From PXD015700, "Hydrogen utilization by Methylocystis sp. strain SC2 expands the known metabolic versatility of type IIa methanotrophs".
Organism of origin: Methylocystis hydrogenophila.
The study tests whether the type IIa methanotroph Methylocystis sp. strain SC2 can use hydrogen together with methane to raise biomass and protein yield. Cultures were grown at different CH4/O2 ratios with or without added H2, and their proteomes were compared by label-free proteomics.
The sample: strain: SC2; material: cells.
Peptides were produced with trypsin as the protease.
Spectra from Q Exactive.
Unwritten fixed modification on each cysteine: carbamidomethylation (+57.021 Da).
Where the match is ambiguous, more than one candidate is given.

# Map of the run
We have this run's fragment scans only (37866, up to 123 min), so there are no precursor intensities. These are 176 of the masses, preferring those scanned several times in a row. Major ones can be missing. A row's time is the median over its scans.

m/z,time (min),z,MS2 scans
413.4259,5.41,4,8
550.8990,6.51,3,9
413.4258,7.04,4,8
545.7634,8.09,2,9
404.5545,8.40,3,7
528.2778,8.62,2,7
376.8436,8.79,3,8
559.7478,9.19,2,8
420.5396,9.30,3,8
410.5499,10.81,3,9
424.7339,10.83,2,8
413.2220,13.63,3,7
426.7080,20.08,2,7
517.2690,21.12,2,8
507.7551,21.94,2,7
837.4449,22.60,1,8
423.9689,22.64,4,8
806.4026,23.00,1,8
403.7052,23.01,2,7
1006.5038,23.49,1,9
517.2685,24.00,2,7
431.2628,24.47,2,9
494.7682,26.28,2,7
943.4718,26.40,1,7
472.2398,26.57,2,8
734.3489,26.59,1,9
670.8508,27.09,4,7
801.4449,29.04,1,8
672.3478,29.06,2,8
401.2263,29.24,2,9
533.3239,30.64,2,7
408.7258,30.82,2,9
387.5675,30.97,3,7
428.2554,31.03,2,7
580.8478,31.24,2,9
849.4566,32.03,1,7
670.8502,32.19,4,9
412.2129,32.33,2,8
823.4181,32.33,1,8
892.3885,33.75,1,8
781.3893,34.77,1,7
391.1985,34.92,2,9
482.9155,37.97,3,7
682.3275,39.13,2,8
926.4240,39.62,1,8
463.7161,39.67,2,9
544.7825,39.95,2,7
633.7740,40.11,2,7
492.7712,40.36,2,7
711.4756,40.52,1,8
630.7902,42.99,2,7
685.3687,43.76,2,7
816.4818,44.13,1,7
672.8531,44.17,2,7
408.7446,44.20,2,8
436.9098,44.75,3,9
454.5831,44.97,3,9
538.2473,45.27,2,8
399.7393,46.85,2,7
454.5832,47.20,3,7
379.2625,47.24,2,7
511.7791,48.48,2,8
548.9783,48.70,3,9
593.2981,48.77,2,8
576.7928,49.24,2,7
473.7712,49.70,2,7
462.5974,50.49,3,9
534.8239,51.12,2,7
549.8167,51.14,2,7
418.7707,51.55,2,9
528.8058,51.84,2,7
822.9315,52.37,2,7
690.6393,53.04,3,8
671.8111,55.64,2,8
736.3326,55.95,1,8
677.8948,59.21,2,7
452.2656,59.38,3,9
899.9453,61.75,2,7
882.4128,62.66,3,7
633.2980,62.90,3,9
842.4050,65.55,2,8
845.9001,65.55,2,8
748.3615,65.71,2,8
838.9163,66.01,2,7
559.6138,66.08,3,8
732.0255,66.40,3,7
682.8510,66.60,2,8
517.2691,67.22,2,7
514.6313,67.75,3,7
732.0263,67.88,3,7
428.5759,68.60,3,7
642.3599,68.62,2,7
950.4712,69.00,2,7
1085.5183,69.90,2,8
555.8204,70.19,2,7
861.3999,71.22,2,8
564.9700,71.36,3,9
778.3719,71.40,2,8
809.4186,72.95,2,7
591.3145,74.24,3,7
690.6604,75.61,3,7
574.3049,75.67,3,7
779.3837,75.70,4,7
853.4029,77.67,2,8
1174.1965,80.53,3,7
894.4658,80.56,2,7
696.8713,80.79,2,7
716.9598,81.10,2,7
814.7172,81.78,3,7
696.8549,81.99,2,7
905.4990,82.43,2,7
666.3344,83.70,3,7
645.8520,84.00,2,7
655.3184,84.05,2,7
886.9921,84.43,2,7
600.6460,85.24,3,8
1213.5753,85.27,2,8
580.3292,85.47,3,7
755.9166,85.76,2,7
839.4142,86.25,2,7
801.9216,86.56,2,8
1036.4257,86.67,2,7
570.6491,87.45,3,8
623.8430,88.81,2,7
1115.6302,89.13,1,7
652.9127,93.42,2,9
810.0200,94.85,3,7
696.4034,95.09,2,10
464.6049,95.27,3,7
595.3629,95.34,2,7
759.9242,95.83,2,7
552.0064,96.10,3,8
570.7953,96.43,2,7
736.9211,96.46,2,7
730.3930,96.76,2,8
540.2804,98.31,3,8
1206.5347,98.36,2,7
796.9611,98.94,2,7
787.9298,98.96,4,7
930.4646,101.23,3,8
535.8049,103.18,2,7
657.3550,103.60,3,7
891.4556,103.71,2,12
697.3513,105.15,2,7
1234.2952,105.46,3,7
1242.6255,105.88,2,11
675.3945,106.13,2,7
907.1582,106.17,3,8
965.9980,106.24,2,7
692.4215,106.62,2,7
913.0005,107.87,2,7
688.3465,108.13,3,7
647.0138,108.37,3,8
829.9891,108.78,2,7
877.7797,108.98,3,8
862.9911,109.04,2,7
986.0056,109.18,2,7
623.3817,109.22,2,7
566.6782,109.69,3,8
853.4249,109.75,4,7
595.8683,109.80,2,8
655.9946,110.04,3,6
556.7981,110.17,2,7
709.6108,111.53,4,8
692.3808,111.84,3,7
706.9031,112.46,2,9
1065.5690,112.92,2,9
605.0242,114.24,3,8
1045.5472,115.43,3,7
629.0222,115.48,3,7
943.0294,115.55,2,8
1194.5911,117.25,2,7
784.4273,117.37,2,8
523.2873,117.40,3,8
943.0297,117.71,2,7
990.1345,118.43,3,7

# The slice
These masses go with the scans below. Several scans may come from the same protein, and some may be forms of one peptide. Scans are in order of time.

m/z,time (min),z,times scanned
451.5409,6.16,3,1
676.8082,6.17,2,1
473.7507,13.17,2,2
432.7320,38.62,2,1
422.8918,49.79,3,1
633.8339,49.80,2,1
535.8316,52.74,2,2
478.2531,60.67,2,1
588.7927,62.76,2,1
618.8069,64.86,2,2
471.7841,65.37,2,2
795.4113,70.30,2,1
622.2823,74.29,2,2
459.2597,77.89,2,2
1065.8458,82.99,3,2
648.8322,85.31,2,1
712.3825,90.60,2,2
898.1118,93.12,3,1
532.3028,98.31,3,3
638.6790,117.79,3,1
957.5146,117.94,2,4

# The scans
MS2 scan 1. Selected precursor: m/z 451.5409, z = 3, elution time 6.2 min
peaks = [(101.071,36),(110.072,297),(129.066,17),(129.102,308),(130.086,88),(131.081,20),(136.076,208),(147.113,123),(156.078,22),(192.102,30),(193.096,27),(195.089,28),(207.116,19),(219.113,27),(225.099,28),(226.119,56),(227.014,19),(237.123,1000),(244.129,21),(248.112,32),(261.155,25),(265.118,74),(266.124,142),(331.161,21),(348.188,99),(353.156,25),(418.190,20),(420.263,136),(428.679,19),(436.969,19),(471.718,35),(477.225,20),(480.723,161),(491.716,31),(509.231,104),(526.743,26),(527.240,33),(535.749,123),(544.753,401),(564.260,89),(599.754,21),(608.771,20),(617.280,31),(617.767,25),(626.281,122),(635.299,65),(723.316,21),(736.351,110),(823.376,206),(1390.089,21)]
Explained peaks: 147.11 (y1); 261.16 (y2); 131.08 (y2++); 348.19 (y3); 477.23 (y4); 564.26 (y5); 635.30 (y6); 736.35 (y7); 823.38 (y8); 480.72 (y9++); 509.23 (y10++); 544.75 (y11++); 626.28 (y12++); 265.12 (b2); 129.10 (y1-H2O); 130.09 (y1-NH3); 244.13 (y2-NH3); 331.16 (y3-NH3); 471.72 (y9-H2O++); 535.75 (y11-H2O++); 617.77 (y12-NH3++); 237.12 (a2); 101.07 (int AG-CO); 129.07 (int AG); 195.09 (int GH); 225.10 (int HS); 266.12 (int AGH); 353.16 (int AGHS); 110.07 (H immonium); 136.08 (Y immonium)
Suggested sequence: TYAGHSTASESNK [99%]
From: Protein meaA (F7D13_08500, A0ABX6EI64, Methylocystis rosea)

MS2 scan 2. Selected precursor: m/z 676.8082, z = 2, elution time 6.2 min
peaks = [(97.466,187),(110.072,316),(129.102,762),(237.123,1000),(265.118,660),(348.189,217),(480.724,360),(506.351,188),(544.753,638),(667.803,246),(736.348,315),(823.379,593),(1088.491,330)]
Same neutral mass as scan 1, in a different charge state and at about the same time. Shared peaks include that scan's b2, y3, y7, y8, y9++ and y11++.
Explained peaks: 348.19 (y3); 736.35 (y7); 823.38 (y8); 480.72 (y9++); 1088.49 (y11); 544.75 (y11++); 265.12 (b2); 129.10 (y1-H2O); 237.12 (a2); 667.80 (p-H2O++); 110.07 (H immonium)
Suggested sequence: TYAGHSTASESNK [90%]
From: Protein meaA (F7D13_08500, A0ABX6EI64, Methylocystis rosea)

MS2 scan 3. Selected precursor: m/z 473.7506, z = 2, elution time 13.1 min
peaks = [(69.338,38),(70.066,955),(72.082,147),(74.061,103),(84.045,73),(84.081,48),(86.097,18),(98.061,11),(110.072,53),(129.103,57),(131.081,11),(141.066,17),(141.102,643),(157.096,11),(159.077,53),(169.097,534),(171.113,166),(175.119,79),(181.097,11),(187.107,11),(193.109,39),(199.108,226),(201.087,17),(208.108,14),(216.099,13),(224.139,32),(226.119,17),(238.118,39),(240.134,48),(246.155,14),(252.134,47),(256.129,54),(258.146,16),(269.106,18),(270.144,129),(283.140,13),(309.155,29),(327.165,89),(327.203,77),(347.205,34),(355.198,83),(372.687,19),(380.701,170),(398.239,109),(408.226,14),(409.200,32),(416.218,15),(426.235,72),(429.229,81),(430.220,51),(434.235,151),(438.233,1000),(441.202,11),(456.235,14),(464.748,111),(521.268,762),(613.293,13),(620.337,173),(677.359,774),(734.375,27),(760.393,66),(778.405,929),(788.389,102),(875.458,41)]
Explained peaks: 175.12 (y1); 246.16 (y2); 347.21 (y3); 434.24 (y4); 521.27 (y5); 620.34 (y6); 677.36 (y7); 778.41 (y8); 875.46 (y9); 438.23 (y9++); 169.10 (b2); 270.14 (b3); 327.17 (b4); 426.24 (b5); 760.39 (y8-H2O); 380.70 (y8-H2O++); 429.23 (y9-H2O++); 252.13 (b3-H2O); 309.16 (b4-H2O); 408.23 (b5-H2O); 141.10 (a2); 398.24 (a5); 464.75 (p-H2O++); 129.10 (int GV-CO); 131.08 (int TG-CO); 141.07 (int TG-H2O); 157.10 (int GV); 159.08 (int TG); 171.11 (int PT-CO); 181.10 (int PT-H2O); 187.11 (int VS); 199.11 (int PT); 238.12 (int PTG-H2O); 240.13 (int TGV-H2O); 256.13 (int PTG); 258.15 (int TGV); 355.20 (int PTGV); 70.07 (P immonium); 72.08 (V immonium); 74.06 (T immonium)
Suggested sequence: APTGVSSTAR [99%]
From: Protein meaA (F7D13_08500, A0ABX6EI64, Methylocystis rosea)

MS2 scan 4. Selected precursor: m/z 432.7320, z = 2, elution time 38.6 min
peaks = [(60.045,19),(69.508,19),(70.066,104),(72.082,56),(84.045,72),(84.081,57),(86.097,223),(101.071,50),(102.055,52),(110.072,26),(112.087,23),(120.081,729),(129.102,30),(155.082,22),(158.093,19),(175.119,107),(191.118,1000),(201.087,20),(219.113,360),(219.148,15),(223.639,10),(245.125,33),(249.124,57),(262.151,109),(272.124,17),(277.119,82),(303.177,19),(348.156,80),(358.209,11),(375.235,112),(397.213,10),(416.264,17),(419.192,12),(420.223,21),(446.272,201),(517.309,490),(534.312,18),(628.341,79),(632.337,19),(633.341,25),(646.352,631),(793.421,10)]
Explained peaks: 175.12 (y1); 262.15 (y2); 375.24 (y3); 446.27 (y4); 223.64 (y4++); 517.31 (y5); 646.35 (y6); 793.42 (y7); 397.21 (y7++); 219.11 (b2); 348.16 (b3); 419.19 (b4); 158.09 (y1-NH3); 245.13 (y2-NH3); 358.21 (y3-NH3); 628.34 (y6-H2O); 191.12 (a2); 201.09 (int EA); 249.12 (int FE-CO); 272.12 (int EAA); 277.12 (int FE); 60.05 (S immonium); 84.05 (E-H2O immonium); 86.10 (L/I immonium); 102.06 (E immonium); 112.09 (R-NH3 immonium); 120.08 (F immonium)
Suggested sequence: AFEAALSR [99%]
From: Polyphosphate kinase 2 family protein (F7D13_10360, A0ABX6ELT7, Methylocystis rosea)

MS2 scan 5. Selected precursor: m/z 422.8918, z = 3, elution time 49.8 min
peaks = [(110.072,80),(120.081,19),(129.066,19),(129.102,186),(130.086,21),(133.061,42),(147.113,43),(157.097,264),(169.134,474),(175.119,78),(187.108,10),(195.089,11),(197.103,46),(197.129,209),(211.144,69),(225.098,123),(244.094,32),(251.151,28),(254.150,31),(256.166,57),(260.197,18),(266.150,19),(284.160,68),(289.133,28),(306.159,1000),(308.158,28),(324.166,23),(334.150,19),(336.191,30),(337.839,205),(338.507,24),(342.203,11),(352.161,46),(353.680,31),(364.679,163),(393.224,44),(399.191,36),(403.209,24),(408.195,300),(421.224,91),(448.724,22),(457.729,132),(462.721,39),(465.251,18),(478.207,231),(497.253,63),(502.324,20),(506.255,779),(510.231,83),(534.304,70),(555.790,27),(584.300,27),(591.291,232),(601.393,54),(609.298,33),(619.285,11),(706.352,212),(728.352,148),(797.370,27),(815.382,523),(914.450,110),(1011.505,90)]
Explained peaks: 175.12 (y1); 306.16 (y2); 478.21 (y4); 591.29 (y5); 728.35 (y6); 364.68 (y6++); 815.38 (y7); 408.20 (y7++); 914.45 (y8); 457.73 (y8++); 1011.51 (y9); 506.26 (y9++); 337.84 (y9+++); 555.79 (y10++); 584.30 (y11++); 157.10 (b2); 256.17 (b3); 289.13 (y2-NH3); 797.37 (y7-H2O); 399.19 (y7-H2O++); 448.72 (y8-H2O++); 497.25 (y9-H2O++); 129.10 (a2); 169.13 (int VP-CO); 187.11 (int VS); 197.10 (int SH-CO); 197.13 (int VP); 225.10 (int SH); 251.15 (int HL); 254.15 (int GVP); 266.15 (int PVS-H2O); 284.16 (int PVS); 324.17 (int VSH); 534.30 (int PVSHL); 110.07 (H immonium)
Suggested sequence: VGVPVSHLGDMR [99%]
From: Protein meaA (F7D13_08500, A0ABX6EI64, Methylocystis rosea)

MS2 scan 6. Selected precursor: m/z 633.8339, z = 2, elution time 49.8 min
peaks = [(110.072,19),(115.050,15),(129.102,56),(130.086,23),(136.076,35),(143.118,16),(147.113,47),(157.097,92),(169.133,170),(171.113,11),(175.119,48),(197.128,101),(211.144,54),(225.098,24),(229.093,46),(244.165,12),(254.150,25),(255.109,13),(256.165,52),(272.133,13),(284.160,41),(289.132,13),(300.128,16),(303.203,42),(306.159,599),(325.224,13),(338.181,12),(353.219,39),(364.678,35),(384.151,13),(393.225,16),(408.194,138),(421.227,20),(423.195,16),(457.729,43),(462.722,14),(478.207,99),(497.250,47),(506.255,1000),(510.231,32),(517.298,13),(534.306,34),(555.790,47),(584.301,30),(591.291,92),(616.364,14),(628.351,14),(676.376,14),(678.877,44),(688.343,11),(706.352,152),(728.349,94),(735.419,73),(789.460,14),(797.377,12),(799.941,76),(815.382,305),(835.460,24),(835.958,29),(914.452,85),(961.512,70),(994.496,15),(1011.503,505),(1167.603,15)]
Same neutral mass as scan 5, in a different charge state and at about the same time. Recurring here: scan 5's y7, y7++, y8, y8++, y9, y9++, y10++ and y11++.
Explained peaks: 175.12 (y1); 306.16 (y2); 478.21 (y4); 591.29 (y5); 728.35 (y6); 364.68 (y6++); 815.38 (y7); 408.19 (y7++); 914.45 (y8); 457.73 (y8++); 1011.50 (y9); 506.26 (y9++); 555.79 (y10++); 1167.60 (y11); 584.30 (y11++); 157.10 (b2); 256.17 (b3); 353.22 (b4); 676.38 (b7); 789.46 (b8); 961.51 (b10); 289.13 (y2-NH3); 797.38 (y7-H2O); 497.25 (y9-H2O++); 129.10 (a2); 325.22 (a4); 143.12 (int LG-CO); 169.13 (int VP-CO); 171.11 (int LG); 197.13 (int VP); 225.10 (int SH); 254.15 (int GVP); 284.16 (int PVS); 338.18 (int SHL); 423.20 (int HLGD); 534.31 (int PVSHL); 110.07 (H immonium)
Suggested sequence: VGVPVSHLGDMR [99%]
From: Protein meaA (F7D13_08500, A0ABX6EI64, Methylocystis rosea)

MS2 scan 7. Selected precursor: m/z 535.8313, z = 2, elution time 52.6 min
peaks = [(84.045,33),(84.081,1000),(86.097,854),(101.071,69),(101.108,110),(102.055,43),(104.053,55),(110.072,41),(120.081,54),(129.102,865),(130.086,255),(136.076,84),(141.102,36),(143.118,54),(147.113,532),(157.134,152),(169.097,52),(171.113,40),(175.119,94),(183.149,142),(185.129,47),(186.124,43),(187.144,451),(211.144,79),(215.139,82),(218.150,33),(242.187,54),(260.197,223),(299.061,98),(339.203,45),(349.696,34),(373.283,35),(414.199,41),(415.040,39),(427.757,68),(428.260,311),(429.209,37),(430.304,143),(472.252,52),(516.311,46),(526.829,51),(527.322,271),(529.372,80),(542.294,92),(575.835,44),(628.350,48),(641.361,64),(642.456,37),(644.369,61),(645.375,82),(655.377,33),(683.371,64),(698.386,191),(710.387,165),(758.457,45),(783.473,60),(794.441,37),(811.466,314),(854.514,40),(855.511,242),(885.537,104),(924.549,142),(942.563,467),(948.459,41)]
Explained peaks: 147.11 (y1); 260.20 (y2); 373.28 (y3); 430.30 (y4); 529.37 (y5); 642.46 (y6); 885.54 (y9); 942.56 (y10); 186.12 (b2); 429.21 (b5); 542.29 (b6); 641.36 (b7); 698.39 (b8); 349.70 (b8++); 811.47 (b9); 924.55 (b10); 129.10 (y1-H2O); 130.09 (y1-NH3); 242.19 (y2-H2O); 169.10 (b2-NH3); 794.44 (b9-NH3); 101.11 (a1); 783.47 (a9); 526.83 (p-H2O++); 527.32 (p-NH3++); 143.12 (int GL-CO); 171.11 (int GL); 84.05 (E-H2O immonium); 84.08 (K-NH3 immonium); 86.10 (L/I immonium); 102.06 (E immonium)
Suggested sequence: KGGGEIVGLLK [99%]
From: Malate dehydrogenase (mdh, A0ABX6EFK9, Methylocystis rosea)

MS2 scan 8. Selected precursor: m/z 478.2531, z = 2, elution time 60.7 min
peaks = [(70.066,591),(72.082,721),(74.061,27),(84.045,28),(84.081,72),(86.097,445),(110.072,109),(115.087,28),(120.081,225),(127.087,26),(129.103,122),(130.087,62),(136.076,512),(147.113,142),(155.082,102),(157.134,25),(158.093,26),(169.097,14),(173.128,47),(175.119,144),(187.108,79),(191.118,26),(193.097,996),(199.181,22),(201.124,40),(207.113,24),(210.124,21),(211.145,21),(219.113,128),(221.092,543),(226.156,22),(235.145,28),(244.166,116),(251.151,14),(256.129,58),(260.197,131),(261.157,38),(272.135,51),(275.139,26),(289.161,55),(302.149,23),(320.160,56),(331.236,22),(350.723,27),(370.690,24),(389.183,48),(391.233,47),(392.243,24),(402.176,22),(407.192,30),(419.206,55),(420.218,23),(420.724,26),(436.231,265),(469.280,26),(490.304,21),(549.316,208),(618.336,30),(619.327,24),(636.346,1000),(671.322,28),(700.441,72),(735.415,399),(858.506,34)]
Explained peaks: 175.12 (y1); 289.16 (y2); 436.23 (y3); 549.32 (y4); 636.35 (y5); 735.42 (y6); 221.09 (b2); 320.16 (b3); 407.19 (b4); 158.09 (y1-NH3); 272.14 (y2-NH3); 419.21 (y3-NH3); 618.34 (y5-H2O); 302.15 (b3-H2O); 389.18 (b4-H2O); 193.10 (a2); 169.10 (int VS-H2O); 173.13 (int SI-CO); 187.11 (int VS); 201.12 (int SI); 72.08 (V immonium); 86.10 (L/I immonium); 120.08 (F immonium); 136.08 (Y immonium)
Suggested sequence: GYVSIFNR [99%]
From: Polyphosphate kinase 2 family protein (F7D13_10360, A0ABX6ELT7, Methylocystis rosea)

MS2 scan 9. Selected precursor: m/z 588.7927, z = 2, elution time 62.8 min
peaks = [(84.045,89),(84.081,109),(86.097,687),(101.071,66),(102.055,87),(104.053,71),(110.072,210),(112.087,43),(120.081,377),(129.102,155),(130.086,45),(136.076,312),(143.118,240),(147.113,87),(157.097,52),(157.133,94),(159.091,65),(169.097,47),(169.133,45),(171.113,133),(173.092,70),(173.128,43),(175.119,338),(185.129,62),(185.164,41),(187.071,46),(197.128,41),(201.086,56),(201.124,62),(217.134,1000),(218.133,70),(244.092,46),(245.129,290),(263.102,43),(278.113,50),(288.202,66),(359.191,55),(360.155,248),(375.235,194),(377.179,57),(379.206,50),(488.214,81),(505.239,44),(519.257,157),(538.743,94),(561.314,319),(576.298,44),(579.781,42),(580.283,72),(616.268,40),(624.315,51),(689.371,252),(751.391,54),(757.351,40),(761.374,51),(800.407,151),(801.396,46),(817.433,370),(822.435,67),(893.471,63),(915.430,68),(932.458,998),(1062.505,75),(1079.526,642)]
Explained peaks: 175.12 (y1); 288.20 (y2); 375.24 (y3); 561.31 (y4); 689.37 (y5); 817.43 (y6); 932.46 (y7); 1079.53 (y8); 245.13 (b2); 360.16 (b3); 488.21 (b4); 616.27 (b5); 800.41 (y6-NH3); 915.43 (y7-NH3); 1062.51 (y8-NH3); 217.13 (a2); 580.28 (p-NH3++); 173.13 (int SL-CO); 201.12 (int SL); 244.09 (int DQ); 263.10 (int FD); 84.05 (Q-NH3 immonium); 86.10 (L/I immonium); 101.07 (Q immonium); 112.09 (R-NH3 immonium); 120.08 (F immonium); 159.09 (W immonium)
Suggested sequence: PFDQQWSLR [99%]
From: Protein meaA (F7D13_08500, A0ABX6EI64, Methylocystis rosea)

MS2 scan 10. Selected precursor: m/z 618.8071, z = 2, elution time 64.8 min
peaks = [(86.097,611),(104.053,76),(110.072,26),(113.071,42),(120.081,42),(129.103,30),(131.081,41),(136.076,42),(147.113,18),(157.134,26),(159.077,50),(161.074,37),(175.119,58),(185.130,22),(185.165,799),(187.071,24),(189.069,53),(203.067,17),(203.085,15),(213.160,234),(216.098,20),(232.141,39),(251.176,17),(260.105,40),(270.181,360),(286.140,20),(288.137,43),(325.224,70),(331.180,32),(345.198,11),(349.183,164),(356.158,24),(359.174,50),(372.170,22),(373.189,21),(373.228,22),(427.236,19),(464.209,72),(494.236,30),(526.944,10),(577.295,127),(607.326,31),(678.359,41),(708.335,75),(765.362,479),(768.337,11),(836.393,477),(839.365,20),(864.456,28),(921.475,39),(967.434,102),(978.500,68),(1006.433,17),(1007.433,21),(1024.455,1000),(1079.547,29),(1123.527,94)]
Explained peaks: 175.12 (y1); 349.18 (y3); 464.21 (y4); 577.30 (y5); 708.34 (y6); 765.36 (y7); 836.39 (y8); 967.43 (y9); 1024.46 (y10); 1123.53 (y11); 213.16 (b2); 270.18 (b3); 1007.43 (y10-NH3); 185.17 (a2); 161.07 (int GM-CO); 189.07 (int GM); 203.07 (int DS); 203.09 (int MA); 260.11 (int GMA); 288.14 (int VGM); 359.17 (int VGMA); 373.19 (int AGML); 86.10 (L/I immonium); 104.05 (M immonium)
Suggested sequence: IVGMAGMLDSSR [99%]
From: Malate dehydrogenase (mdh, A0ABX6EFK9, Methylocystis rosea)

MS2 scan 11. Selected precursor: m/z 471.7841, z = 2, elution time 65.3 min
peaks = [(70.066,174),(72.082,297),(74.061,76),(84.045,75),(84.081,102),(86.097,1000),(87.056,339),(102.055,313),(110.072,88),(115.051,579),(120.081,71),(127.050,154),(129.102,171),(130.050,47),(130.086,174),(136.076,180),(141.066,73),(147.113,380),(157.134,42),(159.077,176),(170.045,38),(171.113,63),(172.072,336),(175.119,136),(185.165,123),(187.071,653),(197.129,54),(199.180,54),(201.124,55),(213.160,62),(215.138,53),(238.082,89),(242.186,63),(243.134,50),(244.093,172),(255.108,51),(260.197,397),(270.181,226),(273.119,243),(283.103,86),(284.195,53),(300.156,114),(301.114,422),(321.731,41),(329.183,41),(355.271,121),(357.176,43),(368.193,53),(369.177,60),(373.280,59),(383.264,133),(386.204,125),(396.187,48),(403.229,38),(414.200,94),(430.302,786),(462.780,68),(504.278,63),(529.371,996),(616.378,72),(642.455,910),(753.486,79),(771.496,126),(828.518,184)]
Compared with scan 7, the neutral mass is about 128.09 Da lighter. The peaks in common include scan 7's y1, y2, y3, y4, y5 and y6. Moved by the same mass: that scan's b5 to 301.11 (b4 here), b6 to 414.20 (b5 here).
Explained peaks: 147.11 (y1); 260.20 (y2); 373.28 (y3); 430.30 (y4); 529.37 (y5); 642.46 (y6); 321.73 (y6++); 771.50 (y7); 828.52 (y8); 115.05 (b2); 172.07 (b3); 301.11 (b4); 414.20 (b5); 129.10 (y1-H2O); 130.09 (y1-NH3); 242.19 (y2-H2O); 355.27 (y3-H2O); 753.49 (y7-H2O); 283.10 (b4-H2O); 396.19 (b5-H2O); 87.06 (a2); 273.12 (a4); 386.20 (a5); 462.78 (p-H2O++); 159.08 (int GE-CO); 171.11 (int GL); 185.17 (int IV-CO); 187.07 (int GE); 213.16 (int IV); 215.14 (int EI-CO); 243.13 (int EI); 244.09 (int GGE); 270.18 (int IVG); 284.20 (int GLL); 300.16 (int GEI); 357.18 (int GGEI); 383.26 (int IVGL); 72.08 (V immonium); 84.05 (E-H2O immonium); 84.08 (K-NH3 immonium); 86.10 (L/I immonium); 102.06 (E immonium)
Suggested sequence: GGGEIVGLLK [99%]
From: Malate dehydrogenase (mdh, A0ABX6EFK9, Methylocystis rosea)

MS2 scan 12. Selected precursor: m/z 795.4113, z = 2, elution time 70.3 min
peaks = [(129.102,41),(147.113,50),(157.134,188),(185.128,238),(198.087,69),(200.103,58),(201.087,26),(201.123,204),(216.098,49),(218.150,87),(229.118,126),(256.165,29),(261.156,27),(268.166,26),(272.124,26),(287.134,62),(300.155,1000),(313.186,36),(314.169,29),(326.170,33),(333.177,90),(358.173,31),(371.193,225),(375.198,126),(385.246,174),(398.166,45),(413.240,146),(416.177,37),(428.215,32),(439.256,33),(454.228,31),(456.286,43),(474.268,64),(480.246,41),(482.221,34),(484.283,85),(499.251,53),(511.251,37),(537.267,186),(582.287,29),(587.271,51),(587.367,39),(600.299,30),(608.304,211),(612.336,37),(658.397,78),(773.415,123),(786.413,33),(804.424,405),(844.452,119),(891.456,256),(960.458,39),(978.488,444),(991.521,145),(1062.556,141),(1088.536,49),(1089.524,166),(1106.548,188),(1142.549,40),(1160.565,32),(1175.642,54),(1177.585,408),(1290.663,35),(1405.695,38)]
Explained peaks: 147.11 (y1); 218.15 (y2); 333.18 (y3); 480.25 (y4); 537.27 (y5); 608.30 (y6); 804.42 (y8); 891.46 (y9); 978.49 (y10); 1106.55 (y11); 1177.59 (y12); 1290.66 (y13); 1405.70 (y14); 185.13 (b2); 300.16 (b3); 413.24 (b4); 612.34 (b6); 129.10 (y1-H2O); 201.12 (y2-NH3); 1088.54 (y11-H2O); 1089.52 (y11-NH3); 1160.57 (y12-NH3); 157.13 (a2); 385.25 (a4); 198.09 (int QS-H2O); 200.10 (int AQ); 216.10 (int QS); 229.12 (int LD); 268.17 (int PVA); 272.12 (int SSP); 287.13 (int AQS); 313.19 (int IAQ); 371.19 (int SSPV); 428.22 (int DIAQ)
Suggested sequence: ALDIAQSSPVAGFDAK [99%]
From: Malate dehydrogenase (mdh, A0ABX6EFK9, Methylocystis rosea)

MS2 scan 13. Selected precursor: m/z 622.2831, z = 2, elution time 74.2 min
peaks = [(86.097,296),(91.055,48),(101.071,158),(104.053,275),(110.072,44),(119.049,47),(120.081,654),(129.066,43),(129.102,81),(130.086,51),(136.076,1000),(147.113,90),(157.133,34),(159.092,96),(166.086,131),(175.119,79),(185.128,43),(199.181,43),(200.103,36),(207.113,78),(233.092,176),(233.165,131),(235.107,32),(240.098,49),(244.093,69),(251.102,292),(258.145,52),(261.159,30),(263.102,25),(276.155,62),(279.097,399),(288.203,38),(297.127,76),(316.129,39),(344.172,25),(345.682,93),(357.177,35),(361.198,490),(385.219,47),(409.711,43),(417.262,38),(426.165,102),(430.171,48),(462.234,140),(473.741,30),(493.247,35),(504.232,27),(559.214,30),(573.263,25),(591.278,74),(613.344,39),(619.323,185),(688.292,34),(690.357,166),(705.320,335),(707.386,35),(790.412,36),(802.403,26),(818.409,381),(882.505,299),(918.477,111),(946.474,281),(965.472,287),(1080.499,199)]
Explained peaks: 147.11 (y1); 276.16 (y2); 462.23 (y3); 591.28 (y4); 705.32 (y5); 818.41 (y6); 965.47 (y7); 1080.50 (y8); 279.10 (b2); 426.17 (b3); 129.10 (y1-H2O); 130.09 (y1-NH3); 258.15 (y2-H2O); 573.26 (y4-H2O); 688.29 (y5-NH3); 251.10 (a2); 233.17 (int FI-CO); 235.11 (int DF-CO); 244.09 (int NE); 261.16 (int FI); 263.10 (int DF); 316.13 (int EW); 357.18 (int INE); 430.17 (int NEW); 559.21 (int NEWE); 86.10 (L/I immonium); 120.08 (F immonium); 136.08 (Y immonium); 159.09 (W immonium)
Suggested sequence: YDFINEWEK [99%]
From: Polyphosphate kinase 2 family protein (F7D13_10360, A0ABX6ELT7, Methylocystis rosea)

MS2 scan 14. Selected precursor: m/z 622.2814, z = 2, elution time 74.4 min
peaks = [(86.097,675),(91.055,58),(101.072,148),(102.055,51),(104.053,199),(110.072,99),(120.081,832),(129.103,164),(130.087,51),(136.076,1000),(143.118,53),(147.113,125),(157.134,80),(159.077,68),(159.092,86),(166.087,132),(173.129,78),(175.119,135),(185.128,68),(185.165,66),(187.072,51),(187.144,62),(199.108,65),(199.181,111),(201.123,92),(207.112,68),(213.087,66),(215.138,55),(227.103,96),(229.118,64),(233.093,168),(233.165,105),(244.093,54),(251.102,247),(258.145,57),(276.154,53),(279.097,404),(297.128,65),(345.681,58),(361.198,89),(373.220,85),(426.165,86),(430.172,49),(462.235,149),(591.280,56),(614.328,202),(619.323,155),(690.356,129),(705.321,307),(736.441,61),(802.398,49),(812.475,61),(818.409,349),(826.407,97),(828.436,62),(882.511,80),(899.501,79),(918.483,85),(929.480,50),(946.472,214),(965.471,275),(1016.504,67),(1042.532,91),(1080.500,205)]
Same precursor as scan 13 and at about the same time. Shared peaks include that scan's y1, y2, y3, y4, y5, y6, y7 and y8.
Explained peaks: 147.11 (y1); 276.15 (y2); 462.24 (y3); 591.28 (y4); 705.32 (y5); 818.41 (y6); 965.47 (y7); 1080.50 (y8); 279.10 (b2); 426.17 (b3); 129.10 (y1-H2O); 130.09 (y1-NH3); 258.15 (y2-H2O); 251.10 (a2); 244.09 (int NE); 430.17 (int NEW); 86.10 (L/I immonium); 102.06 (E immonium); 120.08 (F immonium); 136.08 (Y immonium); 159.09 (W immonium)
Suggested sequence: YDFINEWEK [90%]
From: Polyphosphate kinase 2 family protein (F7D13_10360, A0ABX6ELT7, Methylocystis rosea)

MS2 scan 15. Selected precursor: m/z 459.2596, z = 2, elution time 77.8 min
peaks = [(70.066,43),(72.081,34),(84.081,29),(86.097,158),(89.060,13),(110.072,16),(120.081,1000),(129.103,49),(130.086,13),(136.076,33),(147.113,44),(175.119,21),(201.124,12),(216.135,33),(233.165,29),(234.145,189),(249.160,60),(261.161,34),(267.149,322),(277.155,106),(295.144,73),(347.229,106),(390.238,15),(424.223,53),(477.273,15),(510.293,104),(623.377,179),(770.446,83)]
Explained peaks: 147.11 (y1); 234.15 (y2); 347.23 (y3); 510.29 (y4); 623.38 (y5); 770.45 (y6); 295.14 (b2); 129.10 (y1-H2O); 130.09 (y1-NH3); 216.14 (y2-H2O); 267.15 (a2); 201.12 (int IS); 233.17 (int FL-CO); 249.16 (int LY-CO); 261.16 (int FL); 277.16 (int LY); 390.24 (int LYI); 424.22 (int FLY); 477.27 (int LYIS); 84.08 (K-NH3 immonium); 86.10 (L/I immonium); 120.08 (F immonium); 136.08 (Y immonium)
Suggested sequence: FFLYISK [99%]
From: Polyphosphate kinase 2 family protein (F7D13_10360, A0ABX6ELT7, Methylocystis rosea)

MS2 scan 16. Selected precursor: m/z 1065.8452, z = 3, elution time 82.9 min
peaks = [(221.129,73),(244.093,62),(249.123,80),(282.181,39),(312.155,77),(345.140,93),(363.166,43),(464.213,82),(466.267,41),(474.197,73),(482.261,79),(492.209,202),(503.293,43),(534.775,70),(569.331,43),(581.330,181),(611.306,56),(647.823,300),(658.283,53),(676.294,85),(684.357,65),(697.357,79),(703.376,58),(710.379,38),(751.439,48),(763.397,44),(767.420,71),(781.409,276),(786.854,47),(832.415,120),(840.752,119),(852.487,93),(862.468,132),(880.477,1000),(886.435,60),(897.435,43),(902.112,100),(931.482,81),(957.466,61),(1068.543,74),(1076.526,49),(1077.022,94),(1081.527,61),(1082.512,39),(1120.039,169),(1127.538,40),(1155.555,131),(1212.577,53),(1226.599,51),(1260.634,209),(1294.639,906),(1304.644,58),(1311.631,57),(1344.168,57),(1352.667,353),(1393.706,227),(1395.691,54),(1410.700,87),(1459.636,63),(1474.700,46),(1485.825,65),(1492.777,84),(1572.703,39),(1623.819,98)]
Explained peaks: 503.29 (y4); 703.38 (y6); 832.42 (y7); 931.48 (y8); 1068.54 (y9); 534.78 (y9++); 1294.64 (y11); 647.82 (y11++); 1393.71 (y12); 697.36 (y12++); 1492.78 (y13); 1623.82 (y14); 1076.53 (y19++); 1120.04 (y20++); 1155.56 (y21++); 1260.63 (y23++); 1352.67 (y25++); 249.12 (b2); 363.17 (b4); 492.21 (b5); 676.29 (b7); 886.44 (b9); 957.47 (b10); 1459.64 (b15); 474.20 (b5-H2O); 658.28 (b7-H2O); 221.13 (a2); 464.21 (a5); 244.09 (int DQ); 282.18 (int PLA); 345.14 (int TGGE); 466.27 (int PSPLA); 1077.02 (y19++ iso1)
Suggested sequence: FTGGEPSPLASGDDQIMVVPEHVEAEQISR [99%]
From: Protein meaA (F7D13_08500, A0ABX6EI64, Methylocystis rosea)

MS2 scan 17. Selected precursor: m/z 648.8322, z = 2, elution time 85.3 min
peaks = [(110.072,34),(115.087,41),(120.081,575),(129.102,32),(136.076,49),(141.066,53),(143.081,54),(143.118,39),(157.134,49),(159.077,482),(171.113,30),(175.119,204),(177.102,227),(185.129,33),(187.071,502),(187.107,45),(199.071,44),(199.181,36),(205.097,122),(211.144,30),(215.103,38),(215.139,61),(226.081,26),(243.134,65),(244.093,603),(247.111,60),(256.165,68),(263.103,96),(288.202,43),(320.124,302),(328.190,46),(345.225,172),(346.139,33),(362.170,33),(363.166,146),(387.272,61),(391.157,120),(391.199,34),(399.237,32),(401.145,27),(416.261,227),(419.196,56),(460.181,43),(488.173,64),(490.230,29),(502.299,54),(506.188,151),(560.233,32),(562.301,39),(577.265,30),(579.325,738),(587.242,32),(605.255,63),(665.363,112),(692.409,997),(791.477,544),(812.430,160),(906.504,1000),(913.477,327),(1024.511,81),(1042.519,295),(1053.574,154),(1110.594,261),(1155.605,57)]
Explained peaks: 175.12 (y1); 288.20 (y2); 345.23 (y3); 416.26 (y4); 579.33 (y5); 692.41 (y6); 791.48 (y7); 906.50 (y8); 1053.57 (y9); 1110.59 (y10); 187.07 (b2); 244.09 (b3); 391.16 (b4); 506.19 (b5); 605.26 (b6); 399.24 (y4-NH3); 562.30 (y5-NH3); 226.08 (b3-H2O); 488.17 (b5-H2O); 587.24 (b6-H2O); 159.08 (a2); 363.17 (a4); 577.27 (a6); 143.12 (int GI-CO); 171.11 (int GI); 177.10 (int GF-CO); 187.11 (int DV-CO); 205.10 (int GF); 215.10 (int DV); 263.10 (int FD); 320.12 (int GFD); 362.17 (int FDV); 419.20 (int GFDV); 120.08 (F immonium); 136.08 (Y immonium)
Suggested sequence: DAGFDVIYAGIR [99%]
From: Protein meaA (F7D13_08500, A0ABX6EI64, Methylocystis rosea)
Likely also present: AAIETFYDVIR (2+), giving 143.08 (b2); 256.17 (b3); 387.27 (y3); 502.30 (y4); 665.36 (y5); 812.43 (y6); 913.48 (y7); 1042.52 (y8); 1155.61 (y9)

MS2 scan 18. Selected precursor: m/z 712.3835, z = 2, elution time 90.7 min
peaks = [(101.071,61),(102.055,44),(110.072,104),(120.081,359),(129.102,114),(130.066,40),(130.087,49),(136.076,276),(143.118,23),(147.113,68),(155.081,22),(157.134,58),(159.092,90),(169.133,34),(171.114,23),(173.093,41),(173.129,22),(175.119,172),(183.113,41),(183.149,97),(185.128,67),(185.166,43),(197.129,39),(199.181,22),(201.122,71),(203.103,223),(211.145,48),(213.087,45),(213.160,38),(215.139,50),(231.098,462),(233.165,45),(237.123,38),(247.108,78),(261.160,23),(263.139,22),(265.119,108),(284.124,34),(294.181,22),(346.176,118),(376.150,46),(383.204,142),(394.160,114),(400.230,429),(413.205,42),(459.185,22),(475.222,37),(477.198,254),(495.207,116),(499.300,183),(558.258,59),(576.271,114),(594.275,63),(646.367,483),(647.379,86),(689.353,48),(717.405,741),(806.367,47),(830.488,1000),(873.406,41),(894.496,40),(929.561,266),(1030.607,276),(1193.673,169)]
Explained peaks: -
Suggested sequence: unidentified

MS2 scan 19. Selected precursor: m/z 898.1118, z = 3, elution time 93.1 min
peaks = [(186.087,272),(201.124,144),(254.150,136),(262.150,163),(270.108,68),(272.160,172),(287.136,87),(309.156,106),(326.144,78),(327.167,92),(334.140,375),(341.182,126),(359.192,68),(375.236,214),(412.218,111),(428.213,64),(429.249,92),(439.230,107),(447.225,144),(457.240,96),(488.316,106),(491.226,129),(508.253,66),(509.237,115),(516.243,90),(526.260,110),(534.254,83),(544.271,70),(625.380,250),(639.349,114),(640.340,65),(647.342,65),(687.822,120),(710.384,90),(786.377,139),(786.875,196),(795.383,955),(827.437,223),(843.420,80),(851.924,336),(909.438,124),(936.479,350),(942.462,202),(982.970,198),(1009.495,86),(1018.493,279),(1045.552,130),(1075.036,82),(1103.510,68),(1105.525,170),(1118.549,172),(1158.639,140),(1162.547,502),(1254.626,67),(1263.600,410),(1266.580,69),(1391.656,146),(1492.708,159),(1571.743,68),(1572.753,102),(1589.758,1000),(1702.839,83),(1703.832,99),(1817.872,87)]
Explained peaks: 262.15 (y2); 375.24 (y3); 488.32 (y4); 625.38 (y5); 827.44 (y7); 942.46 (y8); 1105.53 (y9); 1162.55 (y10); 1263.60 (y11); 1391.66 (y12); 1492.71 (y13); 1589.76 (y14); 795.38 (y14++); 1702.84 (y15); 851.92 (y15++); 1817.87 (y16); 909.44 (y16++); 982.97 (y17++); 1018.49 (y18++); 1075.04 (y19++); 1118.55 (y20++); 186.09 (b2); 287.14 (b3); 457.24 (b5); 544.27 (b6); 687.82 (y12-NH3++); 1571.74 (y14-H2O); 786.38 (y14-H2O++); 786.88 (y14-NH3++); 843.42 (y15-NH3++); 1009.50 (y18-H2O++); 270.11 (b3-NH3); 326.14 (b4-H2O); 439.23 (b5-H2O); 526.26 (b6-H2O); 639.35 (b7-H2O); 710.38 (b8-H2O); 429.25 (a5); 201.12 (int LS); 254.15 (int TGL-H2O); 272.16 (int TGL); 309.16 (int PTQ-H2O); 327.17 (int PTQ); 334.14 (int AFD); 359.19 (int TGLS); 428.21 (int PTQT); 447.23 (int IAFD); 1572.75 (y14-H2O iso1); 1703.83 (y15 iso1)
Suggested sequence: GQTGLSIAFDLPTQTGYDSDHILSR [99%]
From: a variant or close relative of Protein meaA (F7D13_08500, A0ABX6EI64, Methylocystis rosea)

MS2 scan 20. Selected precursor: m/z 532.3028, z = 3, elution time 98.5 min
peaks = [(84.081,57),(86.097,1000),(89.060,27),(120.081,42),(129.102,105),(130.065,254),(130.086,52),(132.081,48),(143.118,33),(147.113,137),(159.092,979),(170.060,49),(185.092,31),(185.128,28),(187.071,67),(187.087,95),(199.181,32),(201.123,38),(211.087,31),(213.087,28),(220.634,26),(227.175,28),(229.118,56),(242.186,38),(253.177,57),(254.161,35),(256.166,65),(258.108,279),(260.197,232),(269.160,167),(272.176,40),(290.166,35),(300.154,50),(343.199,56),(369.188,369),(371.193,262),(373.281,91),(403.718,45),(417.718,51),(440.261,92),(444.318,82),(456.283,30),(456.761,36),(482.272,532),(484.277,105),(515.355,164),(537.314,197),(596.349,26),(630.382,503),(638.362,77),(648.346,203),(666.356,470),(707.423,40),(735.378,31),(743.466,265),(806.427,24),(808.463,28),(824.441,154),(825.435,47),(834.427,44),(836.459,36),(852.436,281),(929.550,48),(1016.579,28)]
Explained peaks: -
Suggested sequence: no confident match

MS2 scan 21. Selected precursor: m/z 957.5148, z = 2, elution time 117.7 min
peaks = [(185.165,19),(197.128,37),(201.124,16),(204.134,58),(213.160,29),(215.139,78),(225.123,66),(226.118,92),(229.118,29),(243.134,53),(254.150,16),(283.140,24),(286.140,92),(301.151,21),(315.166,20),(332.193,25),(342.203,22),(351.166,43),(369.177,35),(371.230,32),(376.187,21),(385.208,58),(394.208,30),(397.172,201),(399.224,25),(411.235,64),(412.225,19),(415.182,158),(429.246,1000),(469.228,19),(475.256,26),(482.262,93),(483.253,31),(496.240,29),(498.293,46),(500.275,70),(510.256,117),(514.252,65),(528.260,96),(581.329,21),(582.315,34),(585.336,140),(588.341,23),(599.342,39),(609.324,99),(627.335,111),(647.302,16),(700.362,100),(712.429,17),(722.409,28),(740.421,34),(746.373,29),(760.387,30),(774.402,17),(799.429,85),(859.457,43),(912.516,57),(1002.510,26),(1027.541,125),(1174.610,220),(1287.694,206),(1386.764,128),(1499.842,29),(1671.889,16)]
Explained peaks: 204.13 (y2); 332.19 (y3); 429.25 (y4); 585.34 (y6); 700.36 (y7); 799.43 (y8); 912.52 (y9); 1027.54 (y10); 1174.61 (y11); 1287.69 (y12); 1386.76 (y13); 1499.84 (y14); 1671.89 (y16); 243.13 (b2); 415.18 (b4); 528.26 (b5); 627.34 (b6); 740.42 (b7); 1002.51 (b9); 315.17 (y3-NH3); 411.24 (y4-H2O); 225.12 (b2-H2O); 397.17 (b4-H2O); 510.26 (b5-H2O); 609.32 (b6-H2O); 722.41 (b7-H2O); 215.14 (a2); 500.28 (a5); 599.34 (a6); 185.17 (int IV-CO); 197.13 (int VP); 201.12 (int DI-CO); 213.16 (int IV); 226.12 (int PQ); 229.12 (int DI); 254.15 (int GVP); 283.14 (int PQG); 286.14 (int LGD); 369.18 (int DGVP); 376.19 (int LFD); 385.21 (int GDIV); 399.22 (int LGDI); 475.26 (int VLFD)
Suggested sequence: ELGDIVLFDIVDGVPQGK [99%]
From: Malate dehydrogenase (mdh, A0ABX6EFK9, Methylocystis rosea)

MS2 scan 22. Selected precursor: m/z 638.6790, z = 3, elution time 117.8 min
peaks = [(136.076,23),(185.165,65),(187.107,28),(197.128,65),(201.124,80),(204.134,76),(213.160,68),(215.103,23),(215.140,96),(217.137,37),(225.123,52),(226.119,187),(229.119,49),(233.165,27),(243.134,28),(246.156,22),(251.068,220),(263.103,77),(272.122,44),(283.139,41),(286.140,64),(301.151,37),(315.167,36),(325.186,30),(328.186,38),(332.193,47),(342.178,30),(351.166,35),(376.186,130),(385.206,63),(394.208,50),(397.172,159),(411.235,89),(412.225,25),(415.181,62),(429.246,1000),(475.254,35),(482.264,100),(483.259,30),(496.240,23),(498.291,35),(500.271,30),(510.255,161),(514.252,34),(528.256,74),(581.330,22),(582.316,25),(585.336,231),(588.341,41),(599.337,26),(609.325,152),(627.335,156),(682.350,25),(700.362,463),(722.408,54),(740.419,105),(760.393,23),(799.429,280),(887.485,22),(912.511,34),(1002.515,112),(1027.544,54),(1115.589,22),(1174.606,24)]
Same neutral mass as scan 21, at another charge and at about the same time. Recurring here: that scan's y3, y4, y6, y7, y8, y9, y10 and y11.
Explained peaks: 204.13 (y2); 332.19 (y3); 429.25 (y4); 585.34 (y6); 700.36 (y7); 799.43 (y8); 912.51 (y9); 1027.54 (y10); 1174.61 (y11); 243.13 (b2); 415.18 (b4); 627.34 (b6); 740.42 (b7); 887.49 (b8); 1002.52 (b9); 1115.59 (b10); 187.11 (y2-NH3); 315.17 (y3-NH3); 411.24 (y4-H2O); 412.23 (y4-NH3); 682.35 (y7-H2O); 225.12 (b2-H2O); 397.17 (b4-H2O); 510.26 (b5-H2O); 609.33 (b6-H2O); 722.41 (b7-H2O); 215.14 (a2); 599.34 (a6); 185.17 (int IV-CO); 197.13 (int VP); 201.12 (int DI-CO); 213.16 (int IV); 215.10 (int VD); 226.12 (int PQ); 229.12 (int DI); 263.10 (int FD); 272.12 (int VDG); 283.14 (int PQG); 286.14 (int LGD); 325.19 (int VPQ); 328.19 (int DIV); 376.19 (int LFD); 385.21 (int GDIV); 475.25 (int VLFD)
Suggested sequence: ELGDIVLFDIVDGVPQGK [99%]
From: Malate dehydrogenase (mdh, A0ABX6EFK9, Methylocystis rosea)

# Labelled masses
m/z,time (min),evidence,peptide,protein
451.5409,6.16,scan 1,TYAGHSTASESNK,Protein meaA (A0ABX6EI64)
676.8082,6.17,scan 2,TYAGHSTASESNK,Protein meaA (A0ABX6EI64)
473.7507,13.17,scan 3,APTGVSSTAR,Protein meaA (A0ABX6EI64)
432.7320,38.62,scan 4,AFEAALSR,Polyphosphate kinase 2 family protein (A0ABX6ELT7)
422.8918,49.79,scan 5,VGVPVSHLGDMR,Protein meaA (A0ABX6EI64)
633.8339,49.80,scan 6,VGVPVSHLGDMR,Protein meaA (A0ABX6EI64)
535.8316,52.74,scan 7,KGGGEIVGLLK,mdh
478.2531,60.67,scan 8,GYVSIFNR,Polyphosphate kinase 2 family protein (A0ABX6ELT7)
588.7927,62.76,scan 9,PFDQQWSLR,Protein meaA (A0ABX6EI64)
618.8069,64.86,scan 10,IVGMAGMLDSSR,mdh
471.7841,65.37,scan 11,GGGEIVGLLK,mdh
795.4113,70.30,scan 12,ALDIAQSSPVAGFDAK,mdh
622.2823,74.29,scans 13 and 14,YDFINEWEK,Polyphosphate kinase 2 family protein (A0ABX6ELT7)
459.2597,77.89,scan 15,FFLYISK,Polyphosphate kinase 2 family protein (A0ABX6ELT7)
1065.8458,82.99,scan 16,FTGGEPSPLASGDDQIMVVPEHVEAEQISR,Protein meaA (A0ABX6EI64)
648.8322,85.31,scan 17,DAGFDVIYAGIR,Protein meaA (A0ABX6EI64)
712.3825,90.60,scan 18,not assigned,-
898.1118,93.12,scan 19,GQTGLSIAFDLPTQTGYDSDHILSR,a variant or close relative of Protein meaA (A0ABX6EI64)
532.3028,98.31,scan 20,not assigned,-
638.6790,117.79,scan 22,ELGDIVLFDIVDGVPQGK,mdh
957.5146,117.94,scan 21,ELGDIVLFDIVDGVPQGK,mdh

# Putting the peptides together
- Scans 1, 2, 3, 5, 6, 9, 16, 17 and 19: 7 peptides of Protein meaA (F7D13_08500, A0ABX6EI64, Methylocystis rosea) or of its close relatives.
- Scans 4, 8, 13, 14 and 15: 4 peptides of Polyphosphate kinase 2 family protein (F7D13_10360, A0ABX6ELT7, Methylocystis rosea). These scans cover residues 117-124, 148-156, 169-175 and 212-219 of its 284 residues.
- Scans 7, 10, 11, 12, 21 and 22: 5 peptides of Malate dehydrogenase (mdh, A0ABX6EFK9, Methylocystis rosea). These scans cover residues 26-59, 141-152 and 217-227 of its 320 residues.